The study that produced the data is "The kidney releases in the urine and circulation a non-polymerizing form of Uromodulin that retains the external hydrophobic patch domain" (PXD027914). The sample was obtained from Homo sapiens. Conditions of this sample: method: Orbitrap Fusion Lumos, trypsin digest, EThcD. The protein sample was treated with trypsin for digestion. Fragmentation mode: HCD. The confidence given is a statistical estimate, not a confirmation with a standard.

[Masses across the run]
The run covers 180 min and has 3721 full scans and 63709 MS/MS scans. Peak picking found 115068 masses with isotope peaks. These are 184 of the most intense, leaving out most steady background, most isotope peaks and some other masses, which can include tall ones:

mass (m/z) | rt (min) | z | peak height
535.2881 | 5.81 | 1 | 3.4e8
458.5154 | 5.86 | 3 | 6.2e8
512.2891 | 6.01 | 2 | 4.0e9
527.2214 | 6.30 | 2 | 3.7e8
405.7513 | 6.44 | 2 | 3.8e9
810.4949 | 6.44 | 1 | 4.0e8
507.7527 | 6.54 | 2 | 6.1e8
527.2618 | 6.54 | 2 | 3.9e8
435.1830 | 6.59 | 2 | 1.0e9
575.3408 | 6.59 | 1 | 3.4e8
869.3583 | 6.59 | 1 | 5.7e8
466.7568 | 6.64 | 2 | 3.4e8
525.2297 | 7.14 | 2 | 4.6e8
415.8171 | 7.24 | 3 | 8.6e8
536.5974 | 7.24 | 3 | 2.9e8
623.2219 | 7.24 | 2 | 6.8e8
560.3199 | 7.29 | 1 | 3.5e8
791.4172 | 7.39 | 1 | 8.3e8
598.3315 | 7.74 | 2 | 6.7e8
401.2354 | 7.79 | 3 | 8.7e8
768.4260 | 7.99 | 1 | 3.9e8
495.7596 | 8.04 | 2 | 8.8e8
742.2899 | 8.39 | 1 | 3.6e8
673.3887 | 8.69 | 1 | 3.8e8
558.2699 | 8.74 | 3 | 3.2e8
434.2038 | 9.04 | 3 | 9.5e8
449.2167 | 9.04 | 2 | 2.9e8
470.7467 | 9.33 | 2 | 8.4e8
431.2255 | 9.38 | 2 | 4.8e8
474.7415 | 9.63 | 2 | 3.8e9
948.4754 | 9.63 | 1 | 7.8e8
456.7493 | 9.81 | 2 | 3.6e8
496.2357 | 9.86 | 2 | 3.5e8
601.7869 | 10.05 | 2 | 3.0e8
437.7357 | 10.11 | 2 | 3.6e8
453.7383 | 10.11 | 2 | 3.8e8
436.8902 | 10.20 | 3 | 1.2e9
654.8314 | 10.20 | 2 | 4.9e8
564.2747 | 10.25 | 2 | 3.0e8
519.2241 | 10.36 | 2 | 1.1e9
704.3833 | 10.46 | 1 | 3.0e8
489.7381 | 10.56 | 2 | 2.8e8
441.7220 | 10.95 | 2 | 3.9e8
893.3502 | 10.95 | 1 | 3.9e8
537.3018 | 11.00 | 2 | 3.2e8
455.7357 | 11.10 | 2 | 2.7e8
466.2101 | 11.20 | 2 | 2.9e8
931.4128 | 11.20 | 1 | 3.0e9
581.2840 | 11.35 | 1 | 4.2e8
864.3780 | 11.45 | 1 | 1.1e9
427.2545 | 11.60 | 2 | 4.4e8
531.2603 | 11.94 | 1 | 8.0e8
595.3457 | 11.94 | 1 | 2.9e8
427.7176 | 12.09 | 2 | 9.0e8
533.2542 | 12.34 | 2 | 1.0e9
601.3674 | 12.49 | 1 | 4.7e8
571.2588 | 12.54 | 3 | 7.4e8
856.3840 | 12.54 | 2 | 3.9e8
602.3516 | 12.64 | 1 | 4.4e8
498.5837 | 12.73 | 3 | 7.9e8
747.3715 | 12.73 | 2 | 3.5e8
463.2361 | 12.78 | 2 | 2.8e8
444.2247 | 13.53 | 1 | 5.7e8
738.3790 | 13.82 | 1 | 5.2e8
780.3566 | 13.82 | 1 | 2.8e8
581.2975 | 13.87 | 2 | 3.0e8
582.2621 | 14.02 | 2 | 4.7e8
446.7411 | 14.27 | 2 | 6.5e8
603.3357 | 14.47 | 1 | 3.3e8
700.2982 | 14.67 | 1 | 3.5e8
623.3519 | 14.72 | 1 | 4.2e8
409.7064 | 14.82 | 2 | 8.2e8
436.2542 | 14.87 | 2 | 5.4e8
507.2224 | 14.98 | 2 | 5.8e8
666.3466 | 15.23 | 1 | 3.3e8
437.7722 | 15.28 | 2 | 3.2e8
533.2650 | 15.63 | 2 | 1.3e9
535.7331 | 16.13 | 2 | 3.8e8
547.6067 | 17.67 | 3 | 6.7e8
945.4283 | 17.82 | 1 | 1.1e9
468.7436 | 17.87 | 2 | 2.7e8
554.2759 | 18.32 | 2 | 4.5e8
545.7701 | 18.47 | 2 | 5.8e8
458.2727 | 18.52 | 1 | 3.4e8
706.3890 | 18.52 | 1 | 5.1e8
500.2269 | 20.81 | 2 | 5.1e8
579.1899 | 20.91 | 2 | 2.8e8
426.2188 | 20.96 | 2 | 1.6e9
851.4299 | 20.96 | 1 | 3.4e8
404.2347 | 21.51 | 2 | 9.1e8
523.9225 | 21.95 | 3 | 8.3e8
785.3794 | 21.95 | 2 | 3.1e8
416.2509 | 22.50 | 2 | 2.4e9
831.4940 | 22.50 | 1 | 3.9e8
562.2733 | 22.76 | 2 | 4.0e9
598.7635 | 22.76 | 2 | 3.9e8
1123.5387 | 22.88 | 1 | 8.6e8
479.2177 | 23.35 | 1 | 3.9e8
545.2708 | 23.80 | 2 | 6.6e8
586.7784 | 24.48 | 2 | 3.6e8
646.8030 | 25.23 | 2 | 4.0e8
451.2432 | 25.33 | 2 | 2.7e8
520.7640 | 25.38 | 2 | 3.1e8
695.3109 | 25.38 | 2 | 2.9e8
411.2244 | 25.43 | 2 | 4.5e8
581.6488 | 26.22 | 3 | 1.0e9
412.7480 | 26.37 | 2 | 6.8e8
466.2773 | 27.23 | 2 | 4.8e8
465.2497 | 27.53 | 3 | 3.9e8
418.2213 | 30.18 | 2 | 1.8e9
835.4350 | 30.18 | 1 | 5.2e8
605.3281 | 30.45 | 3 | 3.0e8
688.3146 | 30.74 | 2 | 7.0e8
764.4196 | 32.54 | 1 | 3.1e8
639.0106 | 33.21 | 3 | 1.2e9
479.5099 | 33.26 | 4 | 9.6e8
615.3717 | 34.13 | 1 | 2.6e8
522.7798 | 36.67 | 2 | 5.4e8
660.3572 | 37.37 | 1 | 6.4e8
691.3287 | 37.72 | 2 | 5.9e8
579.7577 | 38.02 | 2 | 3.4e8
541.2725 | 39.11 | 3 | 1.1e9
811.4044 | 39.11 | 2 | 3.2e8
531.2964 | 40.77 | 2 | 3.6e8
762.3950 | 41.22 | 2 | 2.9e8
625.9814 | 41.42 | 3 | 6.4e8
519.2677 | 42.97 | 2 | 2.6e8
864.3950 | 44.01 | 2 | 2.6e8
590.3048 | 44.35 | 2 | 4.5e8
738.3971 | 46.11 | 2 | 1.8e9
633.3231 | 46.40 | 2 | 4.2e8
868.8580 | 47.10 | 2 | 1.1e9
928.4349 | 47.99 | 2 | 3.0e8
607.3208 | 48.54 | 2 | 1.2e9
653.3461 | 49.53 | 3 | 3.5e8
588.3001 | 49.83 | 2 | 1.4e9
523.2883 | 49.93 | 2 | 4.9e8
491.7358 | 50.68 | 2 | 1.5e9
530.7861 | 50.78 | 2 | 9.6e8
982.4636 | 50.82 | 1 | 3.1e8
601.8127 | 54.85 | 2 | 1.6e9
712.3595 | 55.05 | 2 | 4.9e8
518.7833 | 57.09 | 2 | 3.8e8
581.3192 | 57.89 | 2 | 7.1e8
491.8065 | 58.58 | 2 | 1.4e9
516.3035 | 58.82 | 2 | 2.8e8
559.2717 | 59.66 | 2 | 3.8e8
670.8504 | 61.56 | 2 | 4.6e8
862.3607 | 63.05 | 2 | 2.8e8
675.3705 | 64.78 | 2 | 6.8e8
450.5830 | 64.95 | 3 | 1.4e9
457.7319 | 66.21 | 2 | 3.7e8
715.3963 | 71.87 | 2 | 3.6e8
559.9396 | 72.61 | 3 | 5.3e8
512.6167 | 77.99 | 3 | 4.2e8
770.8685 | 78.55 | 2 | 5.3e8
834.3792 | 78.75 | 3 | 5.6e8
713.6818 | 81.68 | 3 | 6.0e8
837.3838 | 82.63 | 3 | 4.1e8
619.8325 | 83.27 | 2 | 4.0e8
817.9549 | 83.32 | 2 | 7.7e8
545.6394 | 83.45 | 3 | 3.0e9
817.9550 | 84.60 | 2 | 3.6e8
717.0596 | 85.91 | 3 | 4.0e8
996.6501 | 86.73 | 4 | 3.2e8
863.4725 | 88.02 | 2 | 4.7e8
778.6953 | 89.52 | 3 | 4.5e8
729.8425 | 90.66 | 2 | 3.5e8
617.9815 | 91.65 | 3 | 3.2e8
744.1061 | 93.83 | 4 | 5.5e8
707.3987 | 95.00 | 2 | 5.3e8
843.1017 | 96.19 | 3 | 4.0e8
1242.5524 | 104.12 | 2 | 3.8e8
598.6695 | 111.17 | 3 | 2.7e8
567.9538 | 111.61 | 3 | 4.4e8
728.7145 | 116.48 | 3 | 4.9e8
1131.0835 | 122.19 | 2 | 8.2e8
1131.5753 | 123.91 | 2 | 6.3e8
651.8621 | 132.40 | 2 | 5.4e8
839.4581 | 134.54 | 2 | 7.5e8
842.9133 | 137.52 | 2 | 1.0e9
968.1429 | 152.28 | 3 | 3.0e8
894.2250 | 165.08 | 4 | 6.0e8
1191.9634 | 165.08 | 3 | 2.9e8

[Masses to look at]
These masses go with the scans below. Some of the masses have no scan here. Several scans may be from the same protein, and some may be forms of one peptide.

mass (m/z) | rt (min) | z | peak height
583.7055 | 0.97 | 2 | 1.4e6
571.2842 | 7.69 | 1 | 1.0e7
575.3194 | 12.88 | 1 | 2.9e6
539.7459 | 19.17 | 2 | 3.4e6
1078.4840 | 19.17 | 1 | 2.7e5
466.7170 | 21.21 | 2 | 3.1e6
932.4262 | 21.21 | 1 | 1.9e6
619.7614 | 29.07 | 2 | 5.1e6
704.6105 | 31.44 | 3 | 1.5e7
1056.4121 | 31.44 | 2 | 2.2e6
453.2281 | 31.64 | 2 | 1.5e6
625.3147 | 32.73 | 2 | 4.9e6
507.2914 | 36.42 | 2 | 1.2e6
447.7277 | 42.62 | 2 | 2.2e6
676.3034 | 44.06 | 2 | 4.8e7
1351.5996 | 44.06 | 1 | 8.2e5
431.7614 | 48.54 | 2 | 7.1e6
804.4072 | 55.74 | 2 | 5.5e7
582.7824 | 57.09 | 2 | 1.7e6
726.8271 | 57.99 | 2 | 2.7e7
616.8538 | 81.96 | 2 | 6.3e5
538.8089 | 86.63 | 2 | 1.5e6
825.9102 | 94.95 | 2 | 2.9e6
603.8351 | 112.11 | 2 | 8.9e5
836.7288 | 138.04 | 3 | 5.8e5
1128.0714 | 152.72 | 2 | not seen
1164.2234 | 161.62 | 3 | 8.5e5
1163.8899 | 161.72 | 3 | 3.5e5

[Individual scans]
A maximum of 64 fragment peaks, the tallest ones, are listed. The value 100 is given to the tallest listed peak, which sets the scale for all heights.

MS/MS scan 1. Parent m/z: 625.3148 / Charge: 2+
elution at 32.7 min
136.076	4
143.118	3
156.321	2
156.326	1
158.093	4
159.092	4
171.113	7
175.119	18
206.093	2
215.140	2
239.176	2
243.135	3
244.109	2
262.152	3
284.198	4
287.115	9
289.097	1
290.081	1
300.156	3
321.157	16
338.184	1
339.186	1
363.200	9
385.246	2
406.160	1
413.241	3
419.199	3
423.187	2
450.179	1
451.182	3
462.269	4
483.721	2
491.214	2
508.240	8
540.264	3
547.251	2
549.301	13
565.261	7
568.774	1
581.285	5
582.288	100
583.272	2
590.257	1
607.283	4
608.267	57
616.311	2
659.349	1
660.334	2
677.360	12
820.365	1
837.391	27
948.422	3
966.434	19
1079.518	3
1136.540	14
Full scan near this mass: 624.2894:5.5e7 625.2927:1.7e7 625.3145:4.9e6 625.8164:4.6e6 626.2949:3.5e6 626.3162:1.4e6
Matched peaks: y1 at 175.119 | y2 at 262.152 | y3 at 363.200 | y4 at 462.269 | y5 at 549.301 | y6 at 677.360 | y6++ at 339.186 | y7 at 837.391 | y7++ at 419.199 | y8 at 966.434 | y8++ at 483.721 | y9 at 1079.518 | y9++ at 540.264 | y10 at 1136.540 | y10++ at 568.774 | b2 at 171.113 | b3 at 284.198 | b4 at 413.241 | y1-NH3 at 158.093 | y6-H2O at 659.349 | y6-NH3 at 660.334 | y7-NH3 at 820.365 | y8-H2O at 948.422 | a2 at 143.118 | a4 at 385.246 | prec-H2O++ at 616.311 | GLE internal at 300.156
Proposed peptides:
1. IGLEC[Carbamidomethyl]QSVTSR	99%

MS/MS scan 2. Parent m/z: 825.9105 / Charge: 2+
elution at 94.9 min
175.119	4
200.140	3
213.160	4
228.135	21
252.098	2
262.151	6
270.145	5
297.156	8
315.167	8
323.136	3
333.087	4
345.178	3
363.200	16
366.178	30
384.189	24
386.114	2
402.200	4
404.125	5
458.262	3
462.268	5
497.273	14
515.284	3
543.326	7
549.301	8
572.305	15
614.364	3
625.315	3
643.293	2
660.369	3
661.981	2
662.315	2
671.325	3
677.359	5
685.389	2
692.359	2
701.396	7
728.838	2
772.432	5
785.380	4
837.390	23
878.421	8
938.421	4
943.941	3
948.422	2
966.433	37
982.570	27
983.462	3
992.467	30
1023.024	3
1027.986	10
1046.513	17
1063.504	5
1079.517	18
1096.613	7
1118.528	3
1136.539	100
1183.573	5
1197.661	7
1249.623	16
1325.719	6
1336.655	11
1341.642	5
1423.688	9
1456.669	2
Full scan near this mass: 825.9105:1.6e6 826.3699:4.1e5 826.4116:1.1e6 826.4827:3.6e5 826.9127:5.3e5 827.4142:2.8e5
Compared with scan 1, the neutral mass is about 401.19 Da heavier. Shared peaks include scan 1's y3, y4, y5, y6, y7, y8, y9 and y10. Moved by the same mass: that scan's b2 to 572.305 (b6 here), b3 to 685.389 (b7 here).
Matched peaks: y1 at 175.119 | y2 at 262.151 | y3 at 363.200 | y4 at 462.268 | y5 at 549.301 | y6 at 677.359 | y7 at 837.390 | y8 at 966.433 | y9 at 1079.517 | y10 at 1136.539 | y11 at 1249.623 | y11++ at 625.315 | y12 at 1336.655 | y13 at 1423.688 | b2 at 228.135 | b3 at 315.167 | b4 at 402.200 | b5 at 515.284 | b6 at 572.305 | b7 at 685.389 | y8-H2O at 948.422 | y10-H2O at 1118.528 | b3-H2O at 297.156 | b4-H2O at 384.189 | b5-H2O at 497.273 | a2 at 200.140 | SSIG internal at 345.178
Proposed peptides:
1. [Carbamyl]-AISSIGLEC[Carbamidomethyl]QSVTSR	85%

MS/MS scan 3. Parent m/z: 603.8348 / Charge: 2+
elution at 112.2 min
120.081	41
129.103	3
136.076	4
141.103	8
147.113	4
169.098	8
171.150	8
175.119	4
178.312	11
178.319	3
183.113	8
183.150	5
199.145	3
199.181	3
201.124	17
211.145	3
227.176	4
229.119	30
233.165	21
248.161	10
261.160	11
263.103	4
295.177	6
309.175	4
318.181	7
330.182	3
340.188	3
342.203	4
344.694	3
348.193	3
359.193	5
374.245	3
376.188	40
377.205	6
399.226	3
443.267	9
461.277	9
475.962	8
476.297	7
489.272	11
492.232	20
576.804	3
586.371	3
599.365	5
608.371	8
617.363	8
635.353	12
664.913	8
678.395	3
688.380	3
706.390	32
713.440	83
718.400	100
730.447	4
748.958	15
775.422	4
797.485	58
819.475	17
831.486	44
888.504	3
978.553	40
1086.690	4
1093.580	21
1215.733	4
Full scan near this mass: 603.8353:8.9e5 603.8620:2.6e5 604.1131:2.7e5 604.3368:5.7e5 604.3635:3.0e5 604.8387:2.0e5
Matched peaks: y1 at 147.113 | y2 at 248.161 | y3 at 377.205 | y4 at 492.232 | y6 at 718.400 | y7 at 831.486 | y8 at 978.553 | y9 at 1093.580 | b2 at 229.119 | b3 at 376.188 | b4 at 489.272 | y1-H2O at 129.103 | y3-H2O at 359.193 | a2 at 201.124 | a3 at 348.193 | a4 at 461.277 | II-CO internal at 199.181 | II internal at 227.176 | FI-CO internal at 233.165 | FI internal at 261.160 | DF internal at 263.103 | ILN[Deamidated] internal at 342.203 | FII internal at 374.245 | Imm-F at 120.081
Proposed peptides:
1. LDFIILN[Deamidated]ETK	99%

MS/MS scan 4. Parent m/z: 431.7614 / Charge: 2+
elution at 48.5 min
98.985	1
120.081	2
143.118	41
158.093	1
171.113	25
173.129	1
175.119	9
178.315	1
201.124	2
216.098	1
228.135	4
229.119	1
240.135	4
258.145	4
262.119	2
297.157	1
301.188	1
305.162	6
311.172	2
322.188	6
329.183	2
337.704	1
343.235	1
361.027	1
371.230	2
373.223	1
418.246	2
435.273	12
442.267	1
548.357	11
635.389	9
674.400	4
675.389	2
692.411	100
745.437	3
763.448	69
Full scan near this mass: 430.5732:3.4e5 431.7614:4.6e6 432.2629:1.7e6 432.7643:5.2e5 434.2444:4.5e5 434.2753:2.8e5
Matched peaks: y1 at 175.119 | y2 at 322.188 | y3 at 435.273 | y4 at 548.357 | y5 at 635.389 | y6 at 692.411 | y7 at 763.448 | b2 at 171.113 | b3 at 228.135 | y1-NH3 at 158.093 | y2-NH3 at 305.162 | y3-NH3 at 418.246 | y6-H2O at 674.400 | y6-NH3 at 675.389 | y6-H2O++ at 337.704 | y7-H2O at 745.437 | y7-H2O++ at 373.223 | b4-H2O at 297.157 | a2 at 143.118 | SL-CO internal at 173.129 | SL internal at 201.124 | AGS internal at 216.098 | GSL-H2O internal at 240.135 | GSL internal at 258.145 | AGSL internal at 329.183 | GSLI internal at 371.230 | Imm-F at 120.081
Proposed peptides:
1. VAGSLIFR	99%

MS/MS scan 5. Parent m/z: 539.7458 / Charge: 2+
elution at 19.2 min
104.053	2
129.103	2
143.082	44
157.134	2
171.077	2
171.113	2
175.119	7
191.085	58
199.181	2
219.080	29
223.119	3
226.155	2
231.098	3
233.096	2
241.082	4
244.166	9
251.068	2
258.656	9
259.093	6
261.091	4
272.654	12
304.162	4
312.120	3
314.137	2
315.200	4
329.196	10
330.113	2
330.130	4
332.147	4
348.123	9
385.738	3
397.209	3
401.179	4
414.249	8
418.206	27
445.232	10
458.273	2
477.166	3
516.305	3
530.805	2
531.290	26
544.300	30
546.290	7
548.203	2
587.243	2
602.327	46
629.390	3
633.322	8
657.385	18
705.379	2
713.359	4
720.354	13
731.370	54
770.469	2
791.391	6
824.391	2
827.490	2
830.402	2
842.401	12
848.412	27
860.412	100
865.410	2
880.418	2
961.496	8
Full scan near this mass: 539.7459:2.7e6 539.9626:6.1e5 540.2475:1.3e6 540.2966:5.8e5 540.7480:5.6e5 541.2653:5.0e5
Matched peaks: y1 at 175.119 | y2 at 304.162 | y3 at 418.206 | y4 at 531.290 | y5 at 602.327 | y6 at 731.370 | y7 at 860.412 | b2 at 219.080 | b3 at 348.123 | b4 at 477.166 | b5 at 548.203 | y3-NH3 at 401.179 | y6-H2O at 713.359 | y7-H2O at 842.401 | b3-H2O at 330.113 | a2 at 191.085 | EE-CO internal at 231.098 | ME-CO internal at 233.096 | EE-H2O internal at 241.082 | EE internal at 259.093 | ME internal at 261.091 | EEA-H2O internal at 312.120 | EEA internal at 330.130 | Imm-M at 104.053
Proposed peptides:
1. SMEEAINER	99%

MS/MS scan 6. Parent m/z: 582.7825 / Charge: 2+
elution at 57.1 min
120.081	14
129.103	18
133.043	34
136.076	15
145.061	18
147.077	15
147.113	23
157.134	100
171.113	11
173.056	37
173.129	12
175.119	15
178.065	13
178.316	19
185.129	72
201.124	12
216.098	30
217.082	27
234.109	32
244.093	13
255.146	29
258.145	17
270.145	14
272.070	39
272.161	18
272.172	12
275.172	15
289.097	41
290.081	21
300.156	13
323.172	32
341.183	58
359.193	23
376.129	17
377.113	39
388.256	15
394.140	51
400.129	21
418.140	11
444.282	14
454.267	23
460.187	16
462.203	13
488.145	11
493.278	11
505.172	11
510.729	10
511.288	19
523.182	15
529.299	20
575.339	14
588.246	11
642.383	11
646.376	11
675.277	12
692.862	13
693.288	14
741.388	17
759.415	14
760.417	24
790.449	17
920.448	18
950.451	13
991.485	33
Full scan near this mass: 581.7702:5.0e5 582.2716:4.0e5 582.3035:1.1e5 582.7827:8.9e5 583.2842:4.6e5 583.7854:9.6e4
Matched peaks: y2 at 234.109 | y3 at 394.140 | y4 at 523.182 | y6 at 693.288 | b2 at 185.129 | b3 at 272.161 | b4 at 359.193 | b6 at 529.299 | b7 at 642.383 | y2-H2O at 216.098 | y2-NH3 at 217.082 | y3-H2O at 376.129 | y3-NH3 at 377.113 | y4-H2O at 505.172 | y6-H2O at 675.277 | b4-H2O at 341.183 | b5-H2O at 454.267 | b6-H2O at 511.288 | a2 at 157.134 | IG internal at 171.113 | IS-CO internal at 173.129 | IS internal at 201.124 | SIG internal at 258.145 | EC[Carbamidomethyl]-H2O internal at 272.070 | C[Carbamidomethyl]Q internal at 289.097 | EC[Carbamidomethyl] internal at 290.081 | GLE internal at 300.156 | EC[Carbamidomethyl]Q-H2O internal at 400.129 | EC[Carbamidomethyl]Q internal at 418.140 | GLEC[Carbamidomethyl] internal at 460.187 | Imm-C(cam) at 133.043
Proposed peptides:
1. AISSIGLEC[Carbamidomethyl]QS	99%

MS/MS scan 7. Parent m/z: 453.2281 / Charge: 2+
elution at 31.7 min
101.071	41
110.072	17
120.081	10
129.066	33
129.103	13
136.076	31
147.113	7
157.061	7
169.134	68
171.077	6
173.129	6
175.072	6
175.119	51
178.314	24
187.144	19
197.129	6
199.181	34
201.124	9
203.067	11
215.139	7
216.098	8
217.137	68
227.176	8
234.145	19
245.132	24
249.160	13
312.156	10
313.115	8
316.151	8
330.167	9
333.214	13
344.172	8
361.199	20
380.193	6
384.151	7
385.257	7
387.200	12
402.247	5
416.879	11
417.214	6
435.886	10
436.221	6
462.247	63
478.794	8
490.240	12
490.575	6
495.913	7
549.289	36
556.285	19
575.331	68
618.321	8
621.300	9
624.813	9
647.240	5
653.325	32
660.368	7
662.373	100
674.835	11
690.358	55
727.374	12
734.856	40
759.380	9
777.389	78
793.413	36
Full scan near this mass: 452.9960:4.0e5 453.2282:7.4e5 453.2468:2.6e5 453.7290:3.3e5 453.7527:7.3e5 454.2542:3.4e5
Matched peaks: y1 at 175.119 | y2 at 361.199 | y3 at 462.247 | y4 at 575.331 | y5 at 690.358 | y6 at 777.389 | b2 at 129.066 | b3 at 216.098 | y2-NH3 at 344.172 | y6-H2O at 759.380 | y6-H2O++ at 380.193 | b4-H2O at 313.115 | a2 at 101.071 | N[Deamidated]LT-H2O internal at 312.156 | SN[Deamidated]L internal at 316.151 | N[Deamidated]LT internal at 330.167
Proposed peptides:
1. GASN[Deamidated]LTWR	99%

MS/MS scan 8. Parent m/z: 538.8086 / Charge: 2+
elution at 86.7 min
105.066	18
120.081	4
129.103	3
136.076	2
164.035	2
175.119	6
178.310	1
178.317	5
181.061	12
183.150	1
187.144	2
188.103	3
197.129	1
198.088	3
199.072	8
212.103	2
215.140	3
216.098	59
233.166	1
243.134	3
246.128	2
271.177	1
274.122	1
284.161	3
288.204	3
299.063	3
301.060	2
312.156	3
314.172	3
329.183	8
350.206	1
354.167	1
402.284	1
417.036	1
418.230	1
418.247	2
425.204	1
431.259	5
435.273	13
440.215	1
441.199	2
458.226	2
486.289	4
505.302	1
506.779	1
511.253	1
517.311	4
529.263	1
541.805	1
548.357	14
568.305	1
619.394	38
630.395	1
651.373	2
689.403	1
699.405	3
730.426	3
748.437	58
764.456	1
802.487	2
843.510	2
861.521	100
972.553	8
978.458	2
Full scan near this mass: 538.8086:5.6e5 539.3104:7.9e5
Matched peaks: y1 at 175.119 | y2 at 288.204 | y3 at 435.273 | y4 at 548.357 | y5 at 619.394 | y6 at 748.437 | y7 at 861.521 | b2 at 216.098 | b3 at 329.183 | b4 at 458.226 | b5 at 529.263 | y2-NH3 at 271.177 | y3-NH3 at 418.247 | y6-H2O at 730.426 | y7-H2O at 843.510 | y8-NH3 at 972.553 | y8-H2O++ at 486.289 | b2-H2O at 198.088 | b2-NH3 at 199.072 | b3-NH3 at 312.156 | b4-H2O at 440.215 | b4-NH3 at 441.199 | b5-H2O at 511.253 | a2 at 188.103 | LE-CO internal at 215.140 | LE internal at 243.134 | LEA internal at 314.172 | Imm-F at 120.081
Proposed peptides:
1. SQLEAIFLR	99%

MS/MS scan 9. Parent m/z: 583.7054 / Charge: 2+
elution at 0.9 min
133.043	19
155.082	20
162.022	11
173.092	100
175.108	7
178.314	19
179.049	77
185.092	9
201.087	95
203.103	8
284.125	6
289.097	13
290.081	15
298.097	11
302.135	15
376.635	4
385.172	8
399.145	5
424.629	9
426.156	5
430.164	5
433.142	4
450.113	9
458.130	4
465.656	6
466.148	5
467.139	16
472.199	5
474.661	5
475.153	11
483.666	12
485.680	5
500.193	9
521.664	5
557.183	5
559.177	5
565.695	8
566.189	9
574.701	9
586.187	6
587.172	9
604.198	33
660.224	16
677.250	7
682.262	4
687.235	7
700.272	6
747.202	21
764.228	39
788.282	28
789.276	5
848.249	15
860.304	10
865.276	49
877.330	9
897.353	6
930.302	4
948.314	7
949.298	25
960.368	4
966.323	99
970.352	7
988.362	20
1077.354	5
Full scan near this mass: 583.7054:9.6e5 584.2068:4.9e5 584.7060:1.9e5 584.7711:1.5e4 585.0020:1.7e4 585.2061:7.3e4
Matched peaks: y1 at 179.049 | y3 at 467.139 | y4 at 604.198 | y5 at 764.228 | y6 at 865.276 | y6++ at 433.142 | y7 at 966.323 | y7++ at 483.666 | b2 at 201.087 | b3 at 302.135 | b6 at 700.272 | b7 at 860.304 | b8 at 988.362 | y2-H2O at 289.097 | y2-NH3 at 290.081 | y3-NH3 at 450.113 | y4-H2O at 586.187 | y4-NH3 at 587.172 | y5-NH3 at 747.202 | y6-NH3 at 848.249 | y6-NH3++ at 424.629 | y7-H2O at 948.314 | y7-NH3 at 949.298 | y7-H2O++ at 474.661 | y7-NH3++ at 475.153 | y8-H2O at 1077.354 | b3-H2O at 284.125 | b4-H2O at 385.172 | b6-H2O at 682.262 | b8-H2O at 970.352 | b8-H2O++ at 485.680 | a2 at 173.092 | a8 at 960.368 | prec-H2O++ at 574.701 | TT-CO internal at 175.108 | TT-H2O internal at 185.092 | TT internal at 203.103 | C[Carbamidomethyl]H internal at 298.097 | TC[Carbamidomethyl]H internal at 399.145 | HC[Carbamidomethyl]Q internal at 426.156 | C[Carbamidomethyl]HC[Carbamidomethyl] internal at 458.130 | TTC[Carbamidomethyl]H internal at 500.193 | TC[Carbamidomethyl]HC[Carbamidomethyl] internal at 559.177 | Imm-C(cam) at 133.043
Proposed peptides:
1. AETTC[Carbamidomethyl]HC[Carbamidomethyl]QC[Carbamidomethyl]	99%

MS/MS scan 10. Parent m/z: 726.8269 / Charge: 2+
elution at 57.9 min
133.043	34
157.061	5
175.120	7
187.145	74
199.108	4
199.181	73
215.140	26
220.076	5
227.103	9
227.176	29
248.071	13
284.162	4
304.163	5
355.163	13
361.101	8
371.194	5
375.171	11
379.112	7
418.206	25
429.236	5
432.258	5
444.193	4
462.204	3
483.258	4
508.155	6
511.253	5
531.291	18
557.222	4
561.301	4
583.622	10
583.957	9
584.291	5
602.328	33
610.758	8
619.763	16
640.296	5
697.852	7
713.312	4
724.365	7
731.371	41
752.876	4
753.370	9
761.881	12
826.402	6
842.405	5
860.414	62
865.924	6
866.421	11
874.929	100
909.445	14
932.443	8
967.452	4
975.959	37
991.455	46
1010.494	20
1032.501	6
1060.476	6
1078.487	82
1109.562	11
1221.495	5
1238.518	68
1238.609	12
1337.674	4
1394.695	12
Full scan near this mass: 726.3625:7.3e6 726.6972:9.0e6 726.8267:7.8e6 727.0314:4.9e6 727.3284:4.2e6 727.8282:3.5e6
Against scan 5, the neutral mass is about 374.16 Da heavier. Recurring here: scan 5's y1, y2, y3, y4, y5, y6 and y7.
Matched peaks: y1 at 175.120 | y2 at 304.163 | y3 at 418.206 | y4 at 531.291 | y5 at 602.328 | y6 at 731.371 | y7 at 860.414 | y8 at 991.455 | y9 at 1078.487 | y10 at 1238.518 | y10++ at 619.763 | b2 at 215.140 | b3 at 375.171 | b4 at 462.204 | y7-H2O at 842.405 | y9-H2O at 1060.476 | y10-NH3 at 1221.495 | y10-H2O++ at 610.758 | b4-H2O at 444.193 | a2 at 187.145 | C[Carbamidomethyl]S-CO internal at 220.076 | C[Carbamidomethyl]S internal at 248.071 | C[Carbamidomethyl]SM-H2O internal at 361.101 | C[Carbamidomethyl]SM internal at 379.112 | C[Carbamidomethyl]SME internal at 508.155 | Imm-C(cam) at 133.043
Proposed peptides:
1. TLC[Carbamidomethyl]SMEEAINER	99%

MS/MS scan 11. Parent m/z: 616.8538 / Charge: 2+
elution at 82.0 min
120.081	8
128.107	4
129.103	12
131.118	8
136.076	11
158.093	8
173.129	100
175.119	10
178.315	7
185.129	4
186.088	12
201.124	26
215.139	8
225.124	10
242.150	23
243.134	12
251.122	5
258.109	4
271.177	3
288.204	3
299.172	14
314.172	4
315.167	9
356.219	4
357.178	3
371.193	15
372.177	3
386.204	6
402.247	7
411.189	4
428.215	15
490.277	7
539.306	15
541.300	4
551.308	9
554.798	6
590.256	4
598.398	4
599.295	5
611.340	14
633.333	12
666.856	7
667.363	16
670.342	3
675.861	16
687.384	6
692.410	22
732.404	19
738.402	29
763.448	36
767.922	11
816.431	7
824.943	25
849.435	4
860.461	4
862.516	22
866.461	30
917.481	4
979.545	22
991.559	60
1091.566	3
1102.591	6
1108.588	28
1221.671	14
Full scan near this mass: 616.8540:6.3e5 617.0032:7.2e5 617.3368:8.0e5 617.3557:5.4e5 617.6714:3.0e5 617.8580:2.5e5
Against scan 4, the neutral mass is about 370.18 Da heavier. The peaks in common include that scan's y1, y6 and y7. Shifted by that mass: scan 4's b2 to 541.300 (b5 here).
Matched peaks: y1 at 175.119 | y6 at 692.410 | y7 at 763.448 | y8 at 862.516 | y9 at 991.559 | b2 at 242.150 | b3 at 371.193 | b5 at 541.300 | y1-NH3 at 158.093 | y10-NH3 at 1102.591 | y10-H2O++ at 551.308 | b2-NH3 at 225.124 | VAGS internal at 315.167 | QEV internal at 357.178 | QEVA internal at 428.215 | Imm-F at 120.081
Proposed peptides:
1. IQEVAGSLIFR	95%

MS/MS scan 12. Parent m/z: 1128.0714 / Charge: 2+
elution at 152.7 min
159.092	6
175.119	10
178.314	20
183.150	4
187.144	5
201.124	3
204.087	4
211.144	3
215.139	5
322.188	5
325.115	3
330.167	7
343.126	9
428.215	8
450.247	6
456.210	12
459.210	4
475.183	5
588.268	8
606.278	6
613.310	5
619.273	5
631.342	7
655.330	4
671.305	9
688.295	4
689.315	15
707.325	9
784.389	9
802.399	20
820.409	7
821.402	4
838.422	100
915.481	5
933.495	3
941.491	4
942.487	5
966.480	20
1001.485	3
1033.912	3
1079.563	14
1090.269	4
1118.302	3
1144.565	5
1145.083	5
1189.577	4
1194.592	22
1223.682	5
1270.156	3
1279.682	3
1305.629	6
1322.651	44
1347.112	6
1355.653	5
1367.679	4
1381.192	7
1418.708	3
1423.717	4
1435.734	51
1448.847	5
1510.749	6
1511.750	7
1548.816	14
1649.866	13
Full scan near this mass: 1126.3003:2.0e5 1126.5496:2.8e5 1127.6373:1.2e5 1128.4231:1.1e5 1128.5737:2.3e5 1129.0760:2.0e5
Matched peaks: y1 at 175.119 | y2 at 322.188 | y3 at 450.247 | y4 at 613.310 | y6 at 838.422 | y7 at 966.480 | y8 at 1079.563 | y9 at 1194.592 | y10 at 1322.651 | y11 at 1435.734 | y12 at 1548.816 | y13 at 1649.866 | b2 at 215.139 | b3 at 330.167 | b4 at 459.210 | b5 at 606.278 | b6 at 707.325 | b7 at 820.409 | b8 at 933.495 | y6-NH3 at 821.402 | y10-NH3 at 1305.629 | y11-NH3 at 1418.708 | b5-H2O at 588.268 | b6-H2O at 689.315 | b7-H2O at 802.399 | b8-H2O at 915.481 | a2 at 187.144
Proposed peptides:
1. TLDEFTIIQN[Deamidated]LQPQYQFR	99%

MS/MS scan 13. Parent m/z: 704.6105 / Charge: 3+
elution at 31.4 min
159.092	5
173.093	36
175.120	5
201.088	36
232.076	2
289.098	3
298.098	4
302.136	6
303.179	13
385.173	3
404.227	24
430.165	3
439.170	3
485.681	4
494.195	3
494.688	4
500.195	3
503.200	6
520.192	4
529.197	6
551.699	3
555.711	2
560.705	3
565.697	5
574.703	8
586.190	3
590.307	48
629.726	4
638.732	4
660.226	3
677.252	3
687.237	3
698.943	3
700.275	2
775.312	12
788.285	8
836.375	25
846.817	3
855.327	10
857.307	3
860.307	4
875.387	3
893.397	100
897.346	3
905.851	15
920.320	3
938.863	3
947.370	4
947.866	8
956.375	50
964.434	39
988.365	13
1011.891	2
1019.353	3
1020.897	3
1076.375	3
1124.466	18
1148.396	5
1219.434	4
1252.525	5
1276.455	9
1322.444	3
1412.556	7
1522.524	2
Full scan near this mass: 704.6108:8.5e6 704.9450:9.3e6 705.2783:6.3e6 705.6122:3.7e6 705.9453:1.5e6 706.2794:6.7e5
Relative to scan 9, this peptide measures about 945.41 Da heavier. Recurring here: scan 9's b2, b3, b6, b7 and b8. Moved by the same mass, divided by the ion's charge: scan 9's y1 to 1124.466 (y10 here), y3 to 1412.556 (y12 here), y6++ to 905.851 (y15++ here), y7++ to 956.375 (y16++ here).
Matched peaks: y1 at 175.120 | y3 at 303.179 | y4 at 404.227 | y5 at 590.307 | y7 at 836.375 | y8 at 893.397 | y9 at 964.434 | y10 at 1124.466 | y11 at 1252.525 | y12 at 1412.556 | y13++ at 775.312 | y14++ at 855.327 | y15++ at 905.851 | y16++ at 956.375 | y17++ at 1020.897 | b2 at 201.088 | b3 at 302.136 | b6 at 700.275 | b7 at 860.307 | b8 at 988.365 | b8++ at 494.688 | b9 at 1148.396 | b9++ at 574.703 | b10 at 1219.434 | b11 at 1276.455 | b11++ at 638.732 | b13 at 1522.524 | y8-H2O at 875.387 | y14-NH3++ at 846.817 | y15-NH3++ at 897.346 | y16-H2O++ at 947.370 | y16-NH3++ at 947.866 | y17-H2O++ at 1011.891 | b4-H2O at 385.173 | b8-H2O++ at 485.681 | b9-H2O++ at 565.697 | b11-H2O++ at 629.726 | a2 at 173.093 | prec-NH3+++ at 698.943 | C[Carbamidomethyl]A internal at 232.076 | C[Carbamidomethyl]Q internal at 289.098 | C[Carbamidomethyl]H internal at 298.098 | TTC[Carbamidomethyl]H internal at 500.195 | C[Carbamidomethyl]HC[Carbamidomethyl]Q internal at 586.190 | Imm-W at 159.092
Proposed peptides:
1. AETTC[Carbamidomethyl]HC[Carbamidomethyl]QC[Carbamidomethyl]AGMDWTGAR	99%

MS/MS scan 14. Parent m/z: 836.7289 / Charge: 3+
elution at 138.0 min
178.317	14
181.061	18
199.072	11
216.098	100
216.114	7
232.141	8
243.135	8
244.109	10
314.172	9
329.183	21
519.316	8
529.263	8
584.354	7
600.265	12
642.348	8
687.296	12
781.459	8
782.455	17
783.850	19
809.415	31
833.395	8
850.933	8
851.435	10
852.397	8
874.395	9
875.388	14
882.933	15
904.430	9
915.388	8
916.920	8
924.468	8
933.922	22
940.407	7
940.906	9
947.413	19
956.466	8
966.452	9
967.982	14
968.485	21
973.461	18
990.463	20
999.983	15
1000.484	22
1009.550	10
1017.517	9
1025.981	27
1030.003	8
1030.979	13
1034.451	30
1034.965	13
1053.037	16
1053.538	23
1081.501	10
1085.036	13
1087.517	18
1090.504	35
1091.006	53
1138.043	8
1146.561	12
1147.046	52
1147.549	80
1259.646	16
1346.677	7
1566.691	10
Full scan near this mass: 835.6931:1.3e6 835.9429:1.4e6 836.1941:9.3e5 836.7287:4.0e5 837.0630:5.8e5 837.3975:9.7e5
Against scan 8, the neutral mass is about 1431.56 Da heavier. The peaks in common include scan 8's b2, b3 and b5.
Matched peaks: y5 at 600.265 | y6 at 687.296 | y8 at 947.413 | y9 at 1034.451 | y15++ at 933.922 | y16++ at 990.463 | y17++ at 1025.981 | y18++ at 1090.504 | y19++ at 1147.046 | b2 at 216.098 | b3 at 329.183 | b5 at 529.263 | b6 at 642.348 | y18-H2O++ at 1081.501 | y19-H2O++ at 1138.043 | b2-NH3 at 199.072 | LEA internal at 314.172 | y18++ iso1 at 1091.006 | y19++ iso1 at 1147.549
Proposed peptides:
1. SQLEAIFLRDWDSPYSHDLDT	90%

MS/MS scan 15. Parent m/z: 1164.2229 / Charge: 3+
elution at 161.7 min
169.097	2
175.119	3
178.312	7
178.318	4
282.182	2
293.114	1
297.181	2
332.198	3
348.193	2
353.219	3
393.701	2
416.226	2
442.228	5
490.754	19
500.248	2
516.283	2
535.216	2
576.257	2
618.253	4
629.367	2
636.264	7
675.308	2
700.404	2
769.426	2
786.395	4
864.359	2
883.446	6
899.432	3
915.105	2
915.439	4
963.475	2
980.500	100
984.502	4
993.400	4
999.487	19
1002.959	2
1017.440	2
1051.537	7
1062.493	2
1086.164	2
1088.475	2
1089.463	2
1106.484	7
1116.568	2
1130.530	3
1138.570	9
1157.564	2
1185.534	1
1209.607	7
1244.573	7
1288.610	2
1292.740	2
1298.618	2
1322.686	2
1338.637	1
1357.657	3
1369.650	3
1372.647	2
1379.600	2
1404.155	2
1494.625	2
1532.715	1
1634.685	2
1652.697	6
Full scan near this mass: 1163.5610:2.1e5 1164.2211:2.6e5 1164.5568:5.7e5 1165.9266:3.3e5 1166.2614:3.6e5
Matched peaks: y1 at 175.119 | y4 at 416.226 | y5 at 576.257 | y7 at 786.395 | y7++ at 393.701 | y8 at 883.446 | y8++ at 442.228 | y9 at 980.500 | y9++ at 490.754 | y10 at 1051.537 | y11 at 1138.570 | y12 at 1209.607 | y13 at 1322.686 | b4 at 535.216 | b5 at 636.264 | b7 at 864.359 | b8 at 993.400 | b9 at 1106.484 | b11 at 1379.600 | b12 at 1494.625 | b14 at 1652.697 | y9-NH3 at 963.475 | b5-H2O at 618.253 | b9-H2O at 1088.475 | b9-NH3 at 1089.463 | b14-H2O at 1634.685 | PA internal at 169.097 | PAL internal at 282.182 | LAY internal at 348.193 | PALA internal at 353.219 | PALAY internal at 516.283 | PALAYL internal at 629.367
Proposed peptides:
1. YNQETPMEIC[Carbamidomethyl]LN[Deamidated]GTPALAYLASAPPPLC[Carbamidomethyl]PSGR picked at isotope +1	90%

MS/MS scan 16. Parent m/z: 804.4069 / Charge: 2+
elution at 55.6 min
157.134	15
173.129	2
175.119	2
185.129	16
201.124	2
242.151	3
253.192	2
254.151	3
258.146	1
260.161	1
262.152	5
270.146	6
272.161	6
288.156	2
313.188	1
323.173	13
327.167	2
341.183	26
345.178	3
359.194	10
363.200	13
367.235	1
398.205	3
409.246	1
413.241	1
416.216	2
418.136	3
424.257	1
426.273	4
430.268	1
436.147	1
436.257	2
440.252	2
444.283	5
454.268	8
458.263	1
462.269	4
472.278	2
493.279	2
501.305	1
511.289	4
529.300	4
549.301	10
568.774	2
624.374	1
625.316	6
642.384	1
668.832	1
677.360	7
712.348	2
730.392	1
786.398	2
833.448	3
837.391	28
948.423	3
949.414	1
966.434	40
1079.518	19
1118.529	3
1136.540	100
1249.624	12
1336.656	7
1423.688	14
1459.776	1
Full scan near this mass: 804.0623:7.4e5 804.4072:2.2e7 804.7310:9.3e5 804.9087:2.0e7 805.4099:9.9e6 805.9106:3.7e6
Against scan 2, the neutral mass is about 43.01 Da lighter. Shared peaks include that scan's y7, y8, y9, y10, y11, y11++, y12 and y13. Shifted by that mass: that scan's b2 to 185.129, b3 to 272.161, b4 to 359.194, b5 to 472.278, b6 to 529.300.
Matched peaks: y1 at 175.119 | y2 at 262.152 | y3 at 363.200 | y4 at 462.269 | y5 at 549.301 | y6 at 677.360 | y7 at 837.391 | y8 at 966.434 | y9 at 1079.518 | y10 at 1136.540 | y10++ at 568.774 | y11 at 1249.624 | y11++ at 625.316 | y12 at 1336.656 | y12++ at 668.832 | y13 at 1423.688 | y13++ at 712.348 | b2 at 185.129 | b3 at 272.161 | b4 at 359.194 | b5 at 472.278 | b6 at 529.300 | b7 at 642.384 | y8-H2O at 948.423 | y8-NH3 at 949.414 | y10-H2O at 1118.529 | b3-H2O at 254.151 | b4-H2O at 341.183 | b5-H2O at 454.268 | b6-H2O at 511.289 | b7-H2O at 624.374 | a2 at 157.134 | a5 at 444.283 | a6 at 501.305 | IS-CO internal at 173.129 | IS internal at 201.124 | SIG internal at 258.146 | ISS-H2O internal at 270.146 | ISS internal at 288.156 | SSIG internal at 345.178 | IGLE internal at 413.241 | QSVT internal at 416.216
Proposed peptides:
1. AISSIGLEC[Carbamidomethyl]QSVTSR	99%

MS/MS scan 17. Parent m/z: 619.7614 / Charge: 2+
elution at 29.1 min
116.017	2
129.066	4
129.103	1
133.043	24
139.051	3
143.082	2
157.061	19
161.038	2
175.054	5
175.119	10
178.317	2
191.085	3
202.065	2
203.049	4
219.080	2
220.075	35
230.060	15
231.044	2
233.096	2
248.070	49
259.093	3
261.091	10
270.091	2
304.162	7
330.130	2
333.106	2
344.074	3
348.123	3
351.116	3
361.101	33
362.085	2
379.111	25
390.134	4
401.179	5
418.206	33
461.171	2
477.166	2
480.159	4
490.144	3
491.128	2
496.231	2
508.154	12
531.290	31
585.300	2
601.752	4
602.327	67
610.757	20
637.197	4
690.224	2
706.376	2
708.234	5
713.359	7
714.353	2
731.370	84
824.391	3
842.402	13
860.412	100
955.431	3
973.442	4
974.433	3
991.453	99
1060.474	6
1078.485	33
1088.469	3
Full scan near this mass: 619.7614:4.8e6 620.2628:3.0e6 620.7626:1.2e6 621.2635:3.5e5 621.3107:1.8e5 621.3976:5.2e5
Against scan 5, the neutral mass is about 160.03 Da heavier. Recurring here: scan 5's y1, y2, y3, y4, y5, y6 and y7. Moved by the same mass: that scan's b2 to 379.111 (b3 here), b3 to 508.154 (b4 here), b4 to 637.197 (b5 here), b5 to 708.234 (b6 here).
Matched peaks: y1 at 175.119 | y2 at 304.162 | y3 at 418.206 | y4 at 531.290 | y5 at 602.327 | y6 at 731.370 | y7 at 860.412 | y8 at 991.453 | y8++ at 496.231 | y9 at 1078.485 | b2 at 248.070 | b3 at 379.111 | b4 at 508.154 | b5 at 637.197 | b6 at 708.234 | y3-NH3 at 401.179 | y5-NH3 at 585.300 | y6-H2O at 713.359 | y7-H2O at 842.402 | y8-H2O at 973.442 | y8-NH3 at 974.433 | y9-H2O at 1060.474 | b2-H2O at 230.060 | b3-H2O at 361.101 | b4-H2O at 490.144 | b6-H2O at 690.224 | a1 at 133.043 | a2 at 220.075 | a3 at 351.116 | a4 at 480.159 | prec-H2O++ at 610.757 | SM-CO internal at 191.085 | SM internal at 219.080 | ME-CO internal at 233.096 | EE internal at 259.093 | ME internal at 261.091 | EEA internal at 330.130 | SME internal at 348.123 | MEE internal at 390.134 | MEEA internal at 461.171 | SMEE internal at 477.166
Proposed peptides:
1. C[Carbamidomethyl]SMEEAINER	99%

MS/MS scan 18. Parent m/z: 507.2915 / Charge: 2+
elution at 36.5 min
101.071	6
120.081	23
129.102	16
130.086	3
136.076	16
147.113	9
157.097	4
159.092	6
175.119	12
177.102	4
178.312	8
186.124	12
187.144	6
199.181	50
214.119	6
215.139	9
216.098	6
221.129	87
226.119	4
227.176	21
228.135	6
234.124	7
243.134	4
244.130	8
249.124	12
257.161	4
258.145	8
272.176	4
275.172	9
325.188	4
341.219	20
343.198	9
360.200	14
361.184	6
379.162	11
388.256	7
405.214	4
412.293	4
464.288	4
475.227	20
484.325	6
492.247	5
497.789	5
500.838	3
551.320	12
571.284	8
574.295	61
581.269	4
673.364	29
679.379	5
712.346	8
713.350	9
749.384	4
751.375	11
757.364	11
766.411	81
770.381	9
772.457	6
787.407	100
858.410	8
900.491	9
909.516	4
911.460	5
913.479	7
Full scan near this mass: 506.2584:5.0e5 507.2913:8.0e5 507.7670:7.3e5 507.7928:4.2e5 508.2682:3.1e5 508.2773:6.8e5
Matched peaks: y1 at 175.119 | y3 at 360.200 | y4 at 475.227 | y5 at 574.295 | y6 at 673.364 | y7 at 787.407 | y8 at 900.491 | b2 at 227.176 | b3 at 341.219 | y7-NH3 at 770.381 | a2 at 199.181
Proposed peptides:
1. LLNVVDNAR	99%

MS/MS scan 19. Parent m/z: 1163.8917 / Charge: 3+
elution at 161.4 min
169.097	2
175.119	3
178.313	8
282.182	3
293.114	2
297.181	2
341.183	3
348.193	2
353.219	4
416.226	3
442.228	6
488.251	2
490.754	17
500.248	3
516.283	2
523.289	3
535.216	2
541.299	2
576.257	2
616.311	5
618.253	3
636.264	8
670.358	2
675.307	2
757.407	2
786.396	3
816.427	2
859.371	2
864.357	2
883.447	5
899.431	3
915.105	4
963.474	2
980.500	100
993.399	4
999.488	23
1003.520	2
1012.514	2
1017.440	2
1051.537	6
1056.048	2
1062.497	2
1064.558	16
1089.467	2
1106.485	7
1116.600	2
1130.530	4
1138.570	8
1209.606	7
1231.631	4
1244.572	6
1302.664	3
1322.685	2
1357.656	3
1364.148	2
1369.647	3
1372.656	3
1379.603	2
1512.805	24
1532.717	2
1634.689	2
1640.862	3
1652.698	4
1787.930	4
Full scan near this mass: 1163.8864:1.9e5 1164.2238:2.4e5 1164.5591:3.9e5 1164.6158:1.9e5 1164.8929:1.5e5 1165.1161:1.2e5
Matched peaks: y1 at 175.119 | y4 at 416.226 | y5 at 576.257 | y7 at 786.396 | y8 at 883.447 | y8++ at 442.228 | y9 at 980.500 | y9++ at 490.754 | y10 at 1051.537 | y11 at 1138.570 | y12 at 1209.606 | y13 at 1322.685 | b4 at 535.216 | b5 at 636.264 | b7 at 864.357 | b8 at 993.399 | b9 at 1106.485 | b11 at 1379.603 | b14 at 1652.698 | y9-NH3 at 963.474 | b5-H2O at 618.253 | b9-NH3 at 1089.467 | b14-H2O at 1634.689 | PA internal at 169.097 | PAL internal at 282.182 | LAY internal at 348.193 | PALA internal at 353.219 | PALAY internal at 516.283
Proposed peptides:
1. YNQETPMEIC[Carbamidomethyl]LN[Deamidated]GTPALAYLASAPPPLC[Carbamidomethyl]PSGR	95%

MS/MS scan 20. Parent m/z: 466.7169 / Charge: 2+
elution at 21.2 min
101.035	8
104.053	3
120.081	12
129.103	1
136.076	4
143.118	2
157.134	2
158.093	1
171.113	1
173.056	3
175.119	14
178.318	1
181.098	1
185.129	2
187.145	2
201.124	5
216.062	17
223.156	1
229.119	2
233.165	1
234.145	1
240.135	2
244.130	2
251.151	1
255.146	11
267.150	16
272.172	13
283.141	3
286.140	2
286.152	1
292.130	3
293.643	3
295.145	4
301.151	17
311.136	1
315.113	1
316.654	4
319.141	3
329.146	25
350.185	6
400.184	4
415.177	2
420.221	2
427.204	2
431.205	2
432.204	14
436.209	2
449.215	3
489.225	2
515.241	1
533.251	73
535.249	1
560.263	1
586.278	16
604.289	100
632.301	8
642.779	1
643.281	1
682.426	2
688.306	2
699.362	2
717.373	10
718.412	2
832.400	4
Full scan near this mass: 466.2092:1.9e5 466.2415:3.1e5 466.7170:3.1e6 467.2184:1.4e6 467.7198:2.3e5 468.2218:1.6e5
Matched peaks: y1 at 175.119 | y2 at 272.172 | y3 at 432.204 | y4 at 533.251 | y5 at 604.289 | y6 at 717.373 | y7 at 832.400 | b1 at 101.035 | b2 at 216.062 | b3 at 329.146 | b4 at 400.184 | y1-NH3 at 158.093 | y2-NH3 at 255.146 | y3-NH3 at 415.177 | y4-H2O at 515.241 | y5-H2O at 586.278 | y5-H2O++ at 293.643 | y6-H2O at 699.362 | y6-H2O++ at 350.185 | b3-H2O at 311.136 | a3 at 301.151 | LA-CO internal at 157.134 | LA internal at 185.129 | DL-CO internal at 201.124 | DL internal at 229.119
Proposed peptides:
1. [Carbamyl]-GDLATC[Carbamidomethyl]PR	90%

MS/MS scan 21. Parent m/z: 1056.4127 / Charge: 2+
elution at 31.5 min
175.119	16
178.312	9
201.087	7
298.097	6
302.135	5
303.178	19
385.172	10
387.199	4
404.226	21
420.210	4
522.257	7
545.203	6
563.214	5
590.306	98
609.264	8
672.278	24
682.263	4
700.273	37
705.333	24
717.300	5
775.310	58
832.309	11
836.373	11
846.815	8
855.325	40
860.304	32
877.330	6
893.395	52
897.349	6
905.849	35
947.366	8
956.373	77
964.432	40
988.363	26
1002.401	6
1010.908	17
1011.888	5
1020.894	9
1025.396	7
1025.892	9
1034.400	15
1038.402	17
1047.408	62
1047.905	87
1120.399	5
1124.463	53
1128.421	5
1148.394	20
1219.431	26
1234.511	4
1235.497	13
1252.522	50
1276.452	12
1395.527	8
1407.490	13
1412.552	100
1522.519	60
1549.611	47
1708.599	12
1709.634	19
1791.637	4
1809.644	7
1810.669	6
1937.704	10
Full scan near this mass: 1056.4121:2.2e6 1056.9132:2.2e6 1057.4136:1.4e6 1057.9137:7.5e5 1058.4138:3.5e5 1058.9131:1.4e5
The same neutral mass as scan 13, at another charge and at about the same time. Recurring here: scan 13's y10, y11, y12, y13++, y14++, y15++, y16++ and y17++.
Matched peaks: y1 at 175.119 | y3 at 303.178 | y4 at 404.226 | y5 at 590.306 | y6 at 705.333 | y7 at 836.373 | y8 at 893.395 | y9 at 964.432 | y10 at 1124.463 | y11 at 1252.522 | y12 at 1412.552 | y13 at 1549.611 | y13++ at 775.310 | y14 at 1709.634 | y14++ at 855.325 | y15++ at 905.849 | y16++ at 956.373 | y17++ at 1020.894 | b2 at 201.087 | b3 at 302.135 | b5 at 563.214 | b6 at 700.273 | b7 at 860.304 | b8 at 988.363 | b9 at 1148.394 | b10 at 1219.431 | b11 at 1276.452 | b12 at 1407.490 | b13 at 1522.519 | b14 at 1708.599 | b15 at 1809.644 | b17 at 1937.704 | y4-NH3 at 387.199 | y11-H2O at 1234.511 | y11-NH3 at 1235.497 | y12-NH3 at 1395.527 | y14-NH3++ at 846.815 | y16-H2O++ at 947.366 | y17-H2O++ at 1011.888 | b4-H2O at 385.172 | b5-H2O at 545.203 | b6-H2O at 682.263 | b15-H2O at 1791.637 | a6 at 672.278 | a7 at 832.309 | a9 at 1120.399 | prec-H2O++ at 1047.408 | prec-NH3++ at 1047.905 | C[Carbamidomethyl]H internal at 298.097
Proposed peptides:
1. AETTC[Carbamidomethyl]HC[Carbamidomethyl]QC[Carbamidomethyl]AGMDWTGAR	99%

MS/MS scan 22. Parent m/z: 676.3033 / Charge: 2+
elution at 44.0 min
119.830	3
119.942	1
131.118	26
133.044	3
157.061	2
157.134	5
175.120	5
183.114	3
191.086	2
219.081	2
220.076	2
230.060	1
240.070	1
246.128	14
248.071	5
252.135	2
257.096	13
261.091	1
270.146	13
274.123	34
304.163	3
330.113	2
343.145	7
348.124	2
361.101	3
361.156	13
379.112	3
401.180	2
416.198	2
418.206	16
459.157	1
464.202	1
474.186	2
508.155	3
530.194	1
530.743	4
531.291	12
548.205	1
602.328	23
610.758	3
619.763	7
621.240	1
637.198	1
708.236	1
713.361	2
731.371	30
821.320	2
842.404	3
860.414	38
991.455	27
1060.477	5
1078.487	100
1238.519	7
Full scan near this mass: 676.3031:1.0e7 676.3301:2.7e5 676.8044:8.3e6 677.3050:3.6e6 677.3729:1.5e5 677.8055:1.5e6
Relative to scan 10, this peptide measures about 101.05 Da lighter. Recurring here: scan 10's y4, y5, y6, y7, y8, y9, y10 and y10++. Shifted by that mass: scan 10's b3 to 274.123 (b2 here), b4 to 361.156 (b3 here).
Matched peaks: y1 at 175.120 | y2 at 304.163 | y3 at 418.206 | y4 at 531.291 | y5 at 602.328 | y6 at 731.371 | y7 at 860.414 | y8 at 991.455 | y9 at 1078.487 | y10 at 1238.519 | y10++ at 619.763 | b2 at 274.123 | b3 at 361.156 | b5 at 621.240 | b7 at 821.320 | y3-NH3 at 401.180 | y6-H2O at 713.361 | y7-H2O at 842.404 | y9-H2O at 1060.477 | y9-H2O++ at 530.743 | y10-H2O++ at 610.758 | b3-H2O at 343.145 | b4-H2O at 474.186 | a2 at 246.128 | SM-CO internal at 191.086 | SM internal at 219.081 | C[Carbamidomethyl]S-CO internal at 220.076 | C[Carbamidomethyl]S-H2O internal at 230.060 | C[Carbamidomethyl]S internal at 248.071 | ME internal at 261.091 | SME-H2O internal at 330.113 | SME internal at 348.124 | C[Carbamidomethyl]SM-H2O internal at 361.101 | C[Carbamidomethyl]SM internal at 379.112 | C[Carbamidomethyl]SME internal at 508.155 | Imm-C(cam) at 133.044
Proposed peptides:
1. LC[Carbamidomethyl]SMEEAINER	99%

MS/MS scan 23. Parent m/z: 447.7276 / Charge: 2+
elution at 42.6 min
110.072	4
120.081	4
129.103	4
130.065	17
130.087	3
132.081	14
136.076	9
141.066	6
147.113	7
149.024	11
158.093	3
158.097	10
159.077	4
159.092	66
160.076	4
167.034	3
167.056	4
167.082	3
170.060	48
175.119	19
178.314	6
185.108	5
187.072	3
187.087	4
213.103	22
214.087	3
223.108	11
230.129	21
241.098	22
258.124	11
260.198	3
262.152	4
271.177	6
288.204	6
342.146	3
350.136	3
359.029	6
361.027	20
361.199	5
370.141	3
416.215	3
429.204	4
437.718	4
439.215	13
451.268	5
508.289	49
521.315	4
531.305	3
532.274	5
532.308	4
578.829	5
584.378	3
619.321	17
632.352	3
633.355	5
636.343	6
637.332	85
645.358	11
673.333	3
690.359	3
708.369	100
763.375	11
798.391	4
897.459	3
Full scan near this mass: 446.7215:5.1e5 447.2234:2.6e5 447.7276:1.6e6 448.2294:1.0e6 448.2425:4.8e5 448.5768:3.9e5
Matched peaks: y1 at 175.119 | y2 at 288.204 | y3 at 451.268 | y4 at 508.289 | y5 at 637.332 | y6 at 708.369 | b2 at 258.124 | y1-NH3 at 158.093 | y2-NH3 at 271.177 | y5-H2O at 619.321 | y6-H2O at 690.359 | a2 at 230.129 | prec-NH3++ at 439.215 | EG-CO internal at 159.077 | EG internal at 187.072 | EGY internal at 350.136 | Imm-Y at 136.076 | Imm-W at 159.092
Proposed peptides:
1. WAEGYLR	99%

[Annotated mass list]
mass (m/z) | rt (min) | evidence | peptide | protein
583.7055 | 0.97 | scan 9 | AETTC[Carbamidomethyl]HC[Carbamidomethyl]QC[Carbamidomethyl] | RETN
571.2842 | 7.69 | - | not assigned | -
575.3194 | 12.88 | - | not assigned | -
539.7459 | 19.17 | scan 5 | SMEEAINER | RETN
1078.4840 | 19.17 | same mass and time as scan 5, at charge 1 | SMEEAINER | RETN
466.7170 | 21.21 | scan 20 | [Carbamyl]-GDLATC[Carbamidomethyl]PR | RETN
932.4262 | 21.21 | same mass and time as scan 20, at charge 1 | [Carbamyl]-GDLATC[Carbamidomethyl]PR | RETN
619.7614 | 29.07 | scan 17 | C[Carbamidomethyl]SMEEAINER | RETN
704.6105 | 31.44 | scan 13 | AETTC[Carbamidomethyl]HC[Carbamidomethyl]QC[Carbamidomethyl]AGMDWTGAR | RETN
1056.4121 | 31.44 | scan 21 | AETTC[Carbamidomethyl]HC[Carbamidomethyl]QC[Carbamidomethyl]AGMDWTGAR | RETN
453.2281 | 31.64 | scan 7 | GASN[Deamidated]LTWR | GNS
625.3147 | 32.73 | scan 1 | IGLEC[Carbamidomethyl]QSVTSR | RETN
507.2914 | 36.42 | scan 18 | LLNVVDNAR | PLD3
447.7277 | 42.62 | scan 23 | WAEGYLR | CDHR2
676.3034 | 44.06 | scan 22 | LC[Carbamidomethyl]SMEEAINER | RETN
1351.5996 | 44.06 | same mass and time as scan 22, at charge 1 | LC[Carbamidomethyl]SMEEAINER | RETN
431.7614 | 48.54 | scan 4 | VAGSLIFR | RETN
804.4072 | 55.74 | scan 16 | AISSIGLEC[Carbamidomethyl]QSVTSR | RETN
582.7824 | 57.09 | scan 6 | AISSIGLEC[Carbamidomethyl]QS | RETN
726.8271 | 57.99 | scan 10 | TLC[Carbamidomethyl]SMEEAINER | RETN
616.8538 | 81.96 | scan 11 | IQEVAGSLIFR | RETN
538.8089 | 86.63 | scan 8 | SQLEAIFLR | PLD3
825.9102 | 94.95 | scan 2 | [Carbamyl]-AISSIGLEC[Carbamidomethyl]QSVTSR | RETN
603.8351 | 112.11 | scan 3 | LDFIILN[Deamidated]ETK | DPP4
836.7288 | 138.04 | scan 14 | SQLEAIFLRDWDSPYSHDLDT | PLD3
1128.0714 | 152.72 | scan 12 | TLDEFTIIQN[Deamidated]LQPQYQFR | C1R
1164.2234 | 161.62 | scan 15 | YNQETPMEIC[Carbamidomethyl]LN[Deamidated]GTPALAYLASAPPPLC[Carbamidomethyl]PSGR picked at isotope +1 | PLD3
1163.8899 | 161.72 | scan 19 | YNQETPMEIC[Carbamidomethyl]LN[Deamidated]GTPALAYLASAPPPLC[Carbamidomethyl]PSGR | PLD3

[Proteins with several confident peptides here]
- Scans 1, 2, 4, 5, 6, 9, 10, 11, 13, 16, 17, 20, 21 and 22: 12 peptides of Resistin (RETN, Q9HD89). These scans cover residues 20-65 and 85-102 of its 108 residues.
- Scans 8, 14, 15, 18 and 19: 4 peptides of 5'-3' exonuclease PLD3 (PLD3, Q8IV08). These scans cover residues 273-304, 311-319 and 458-478 of its 490 residues.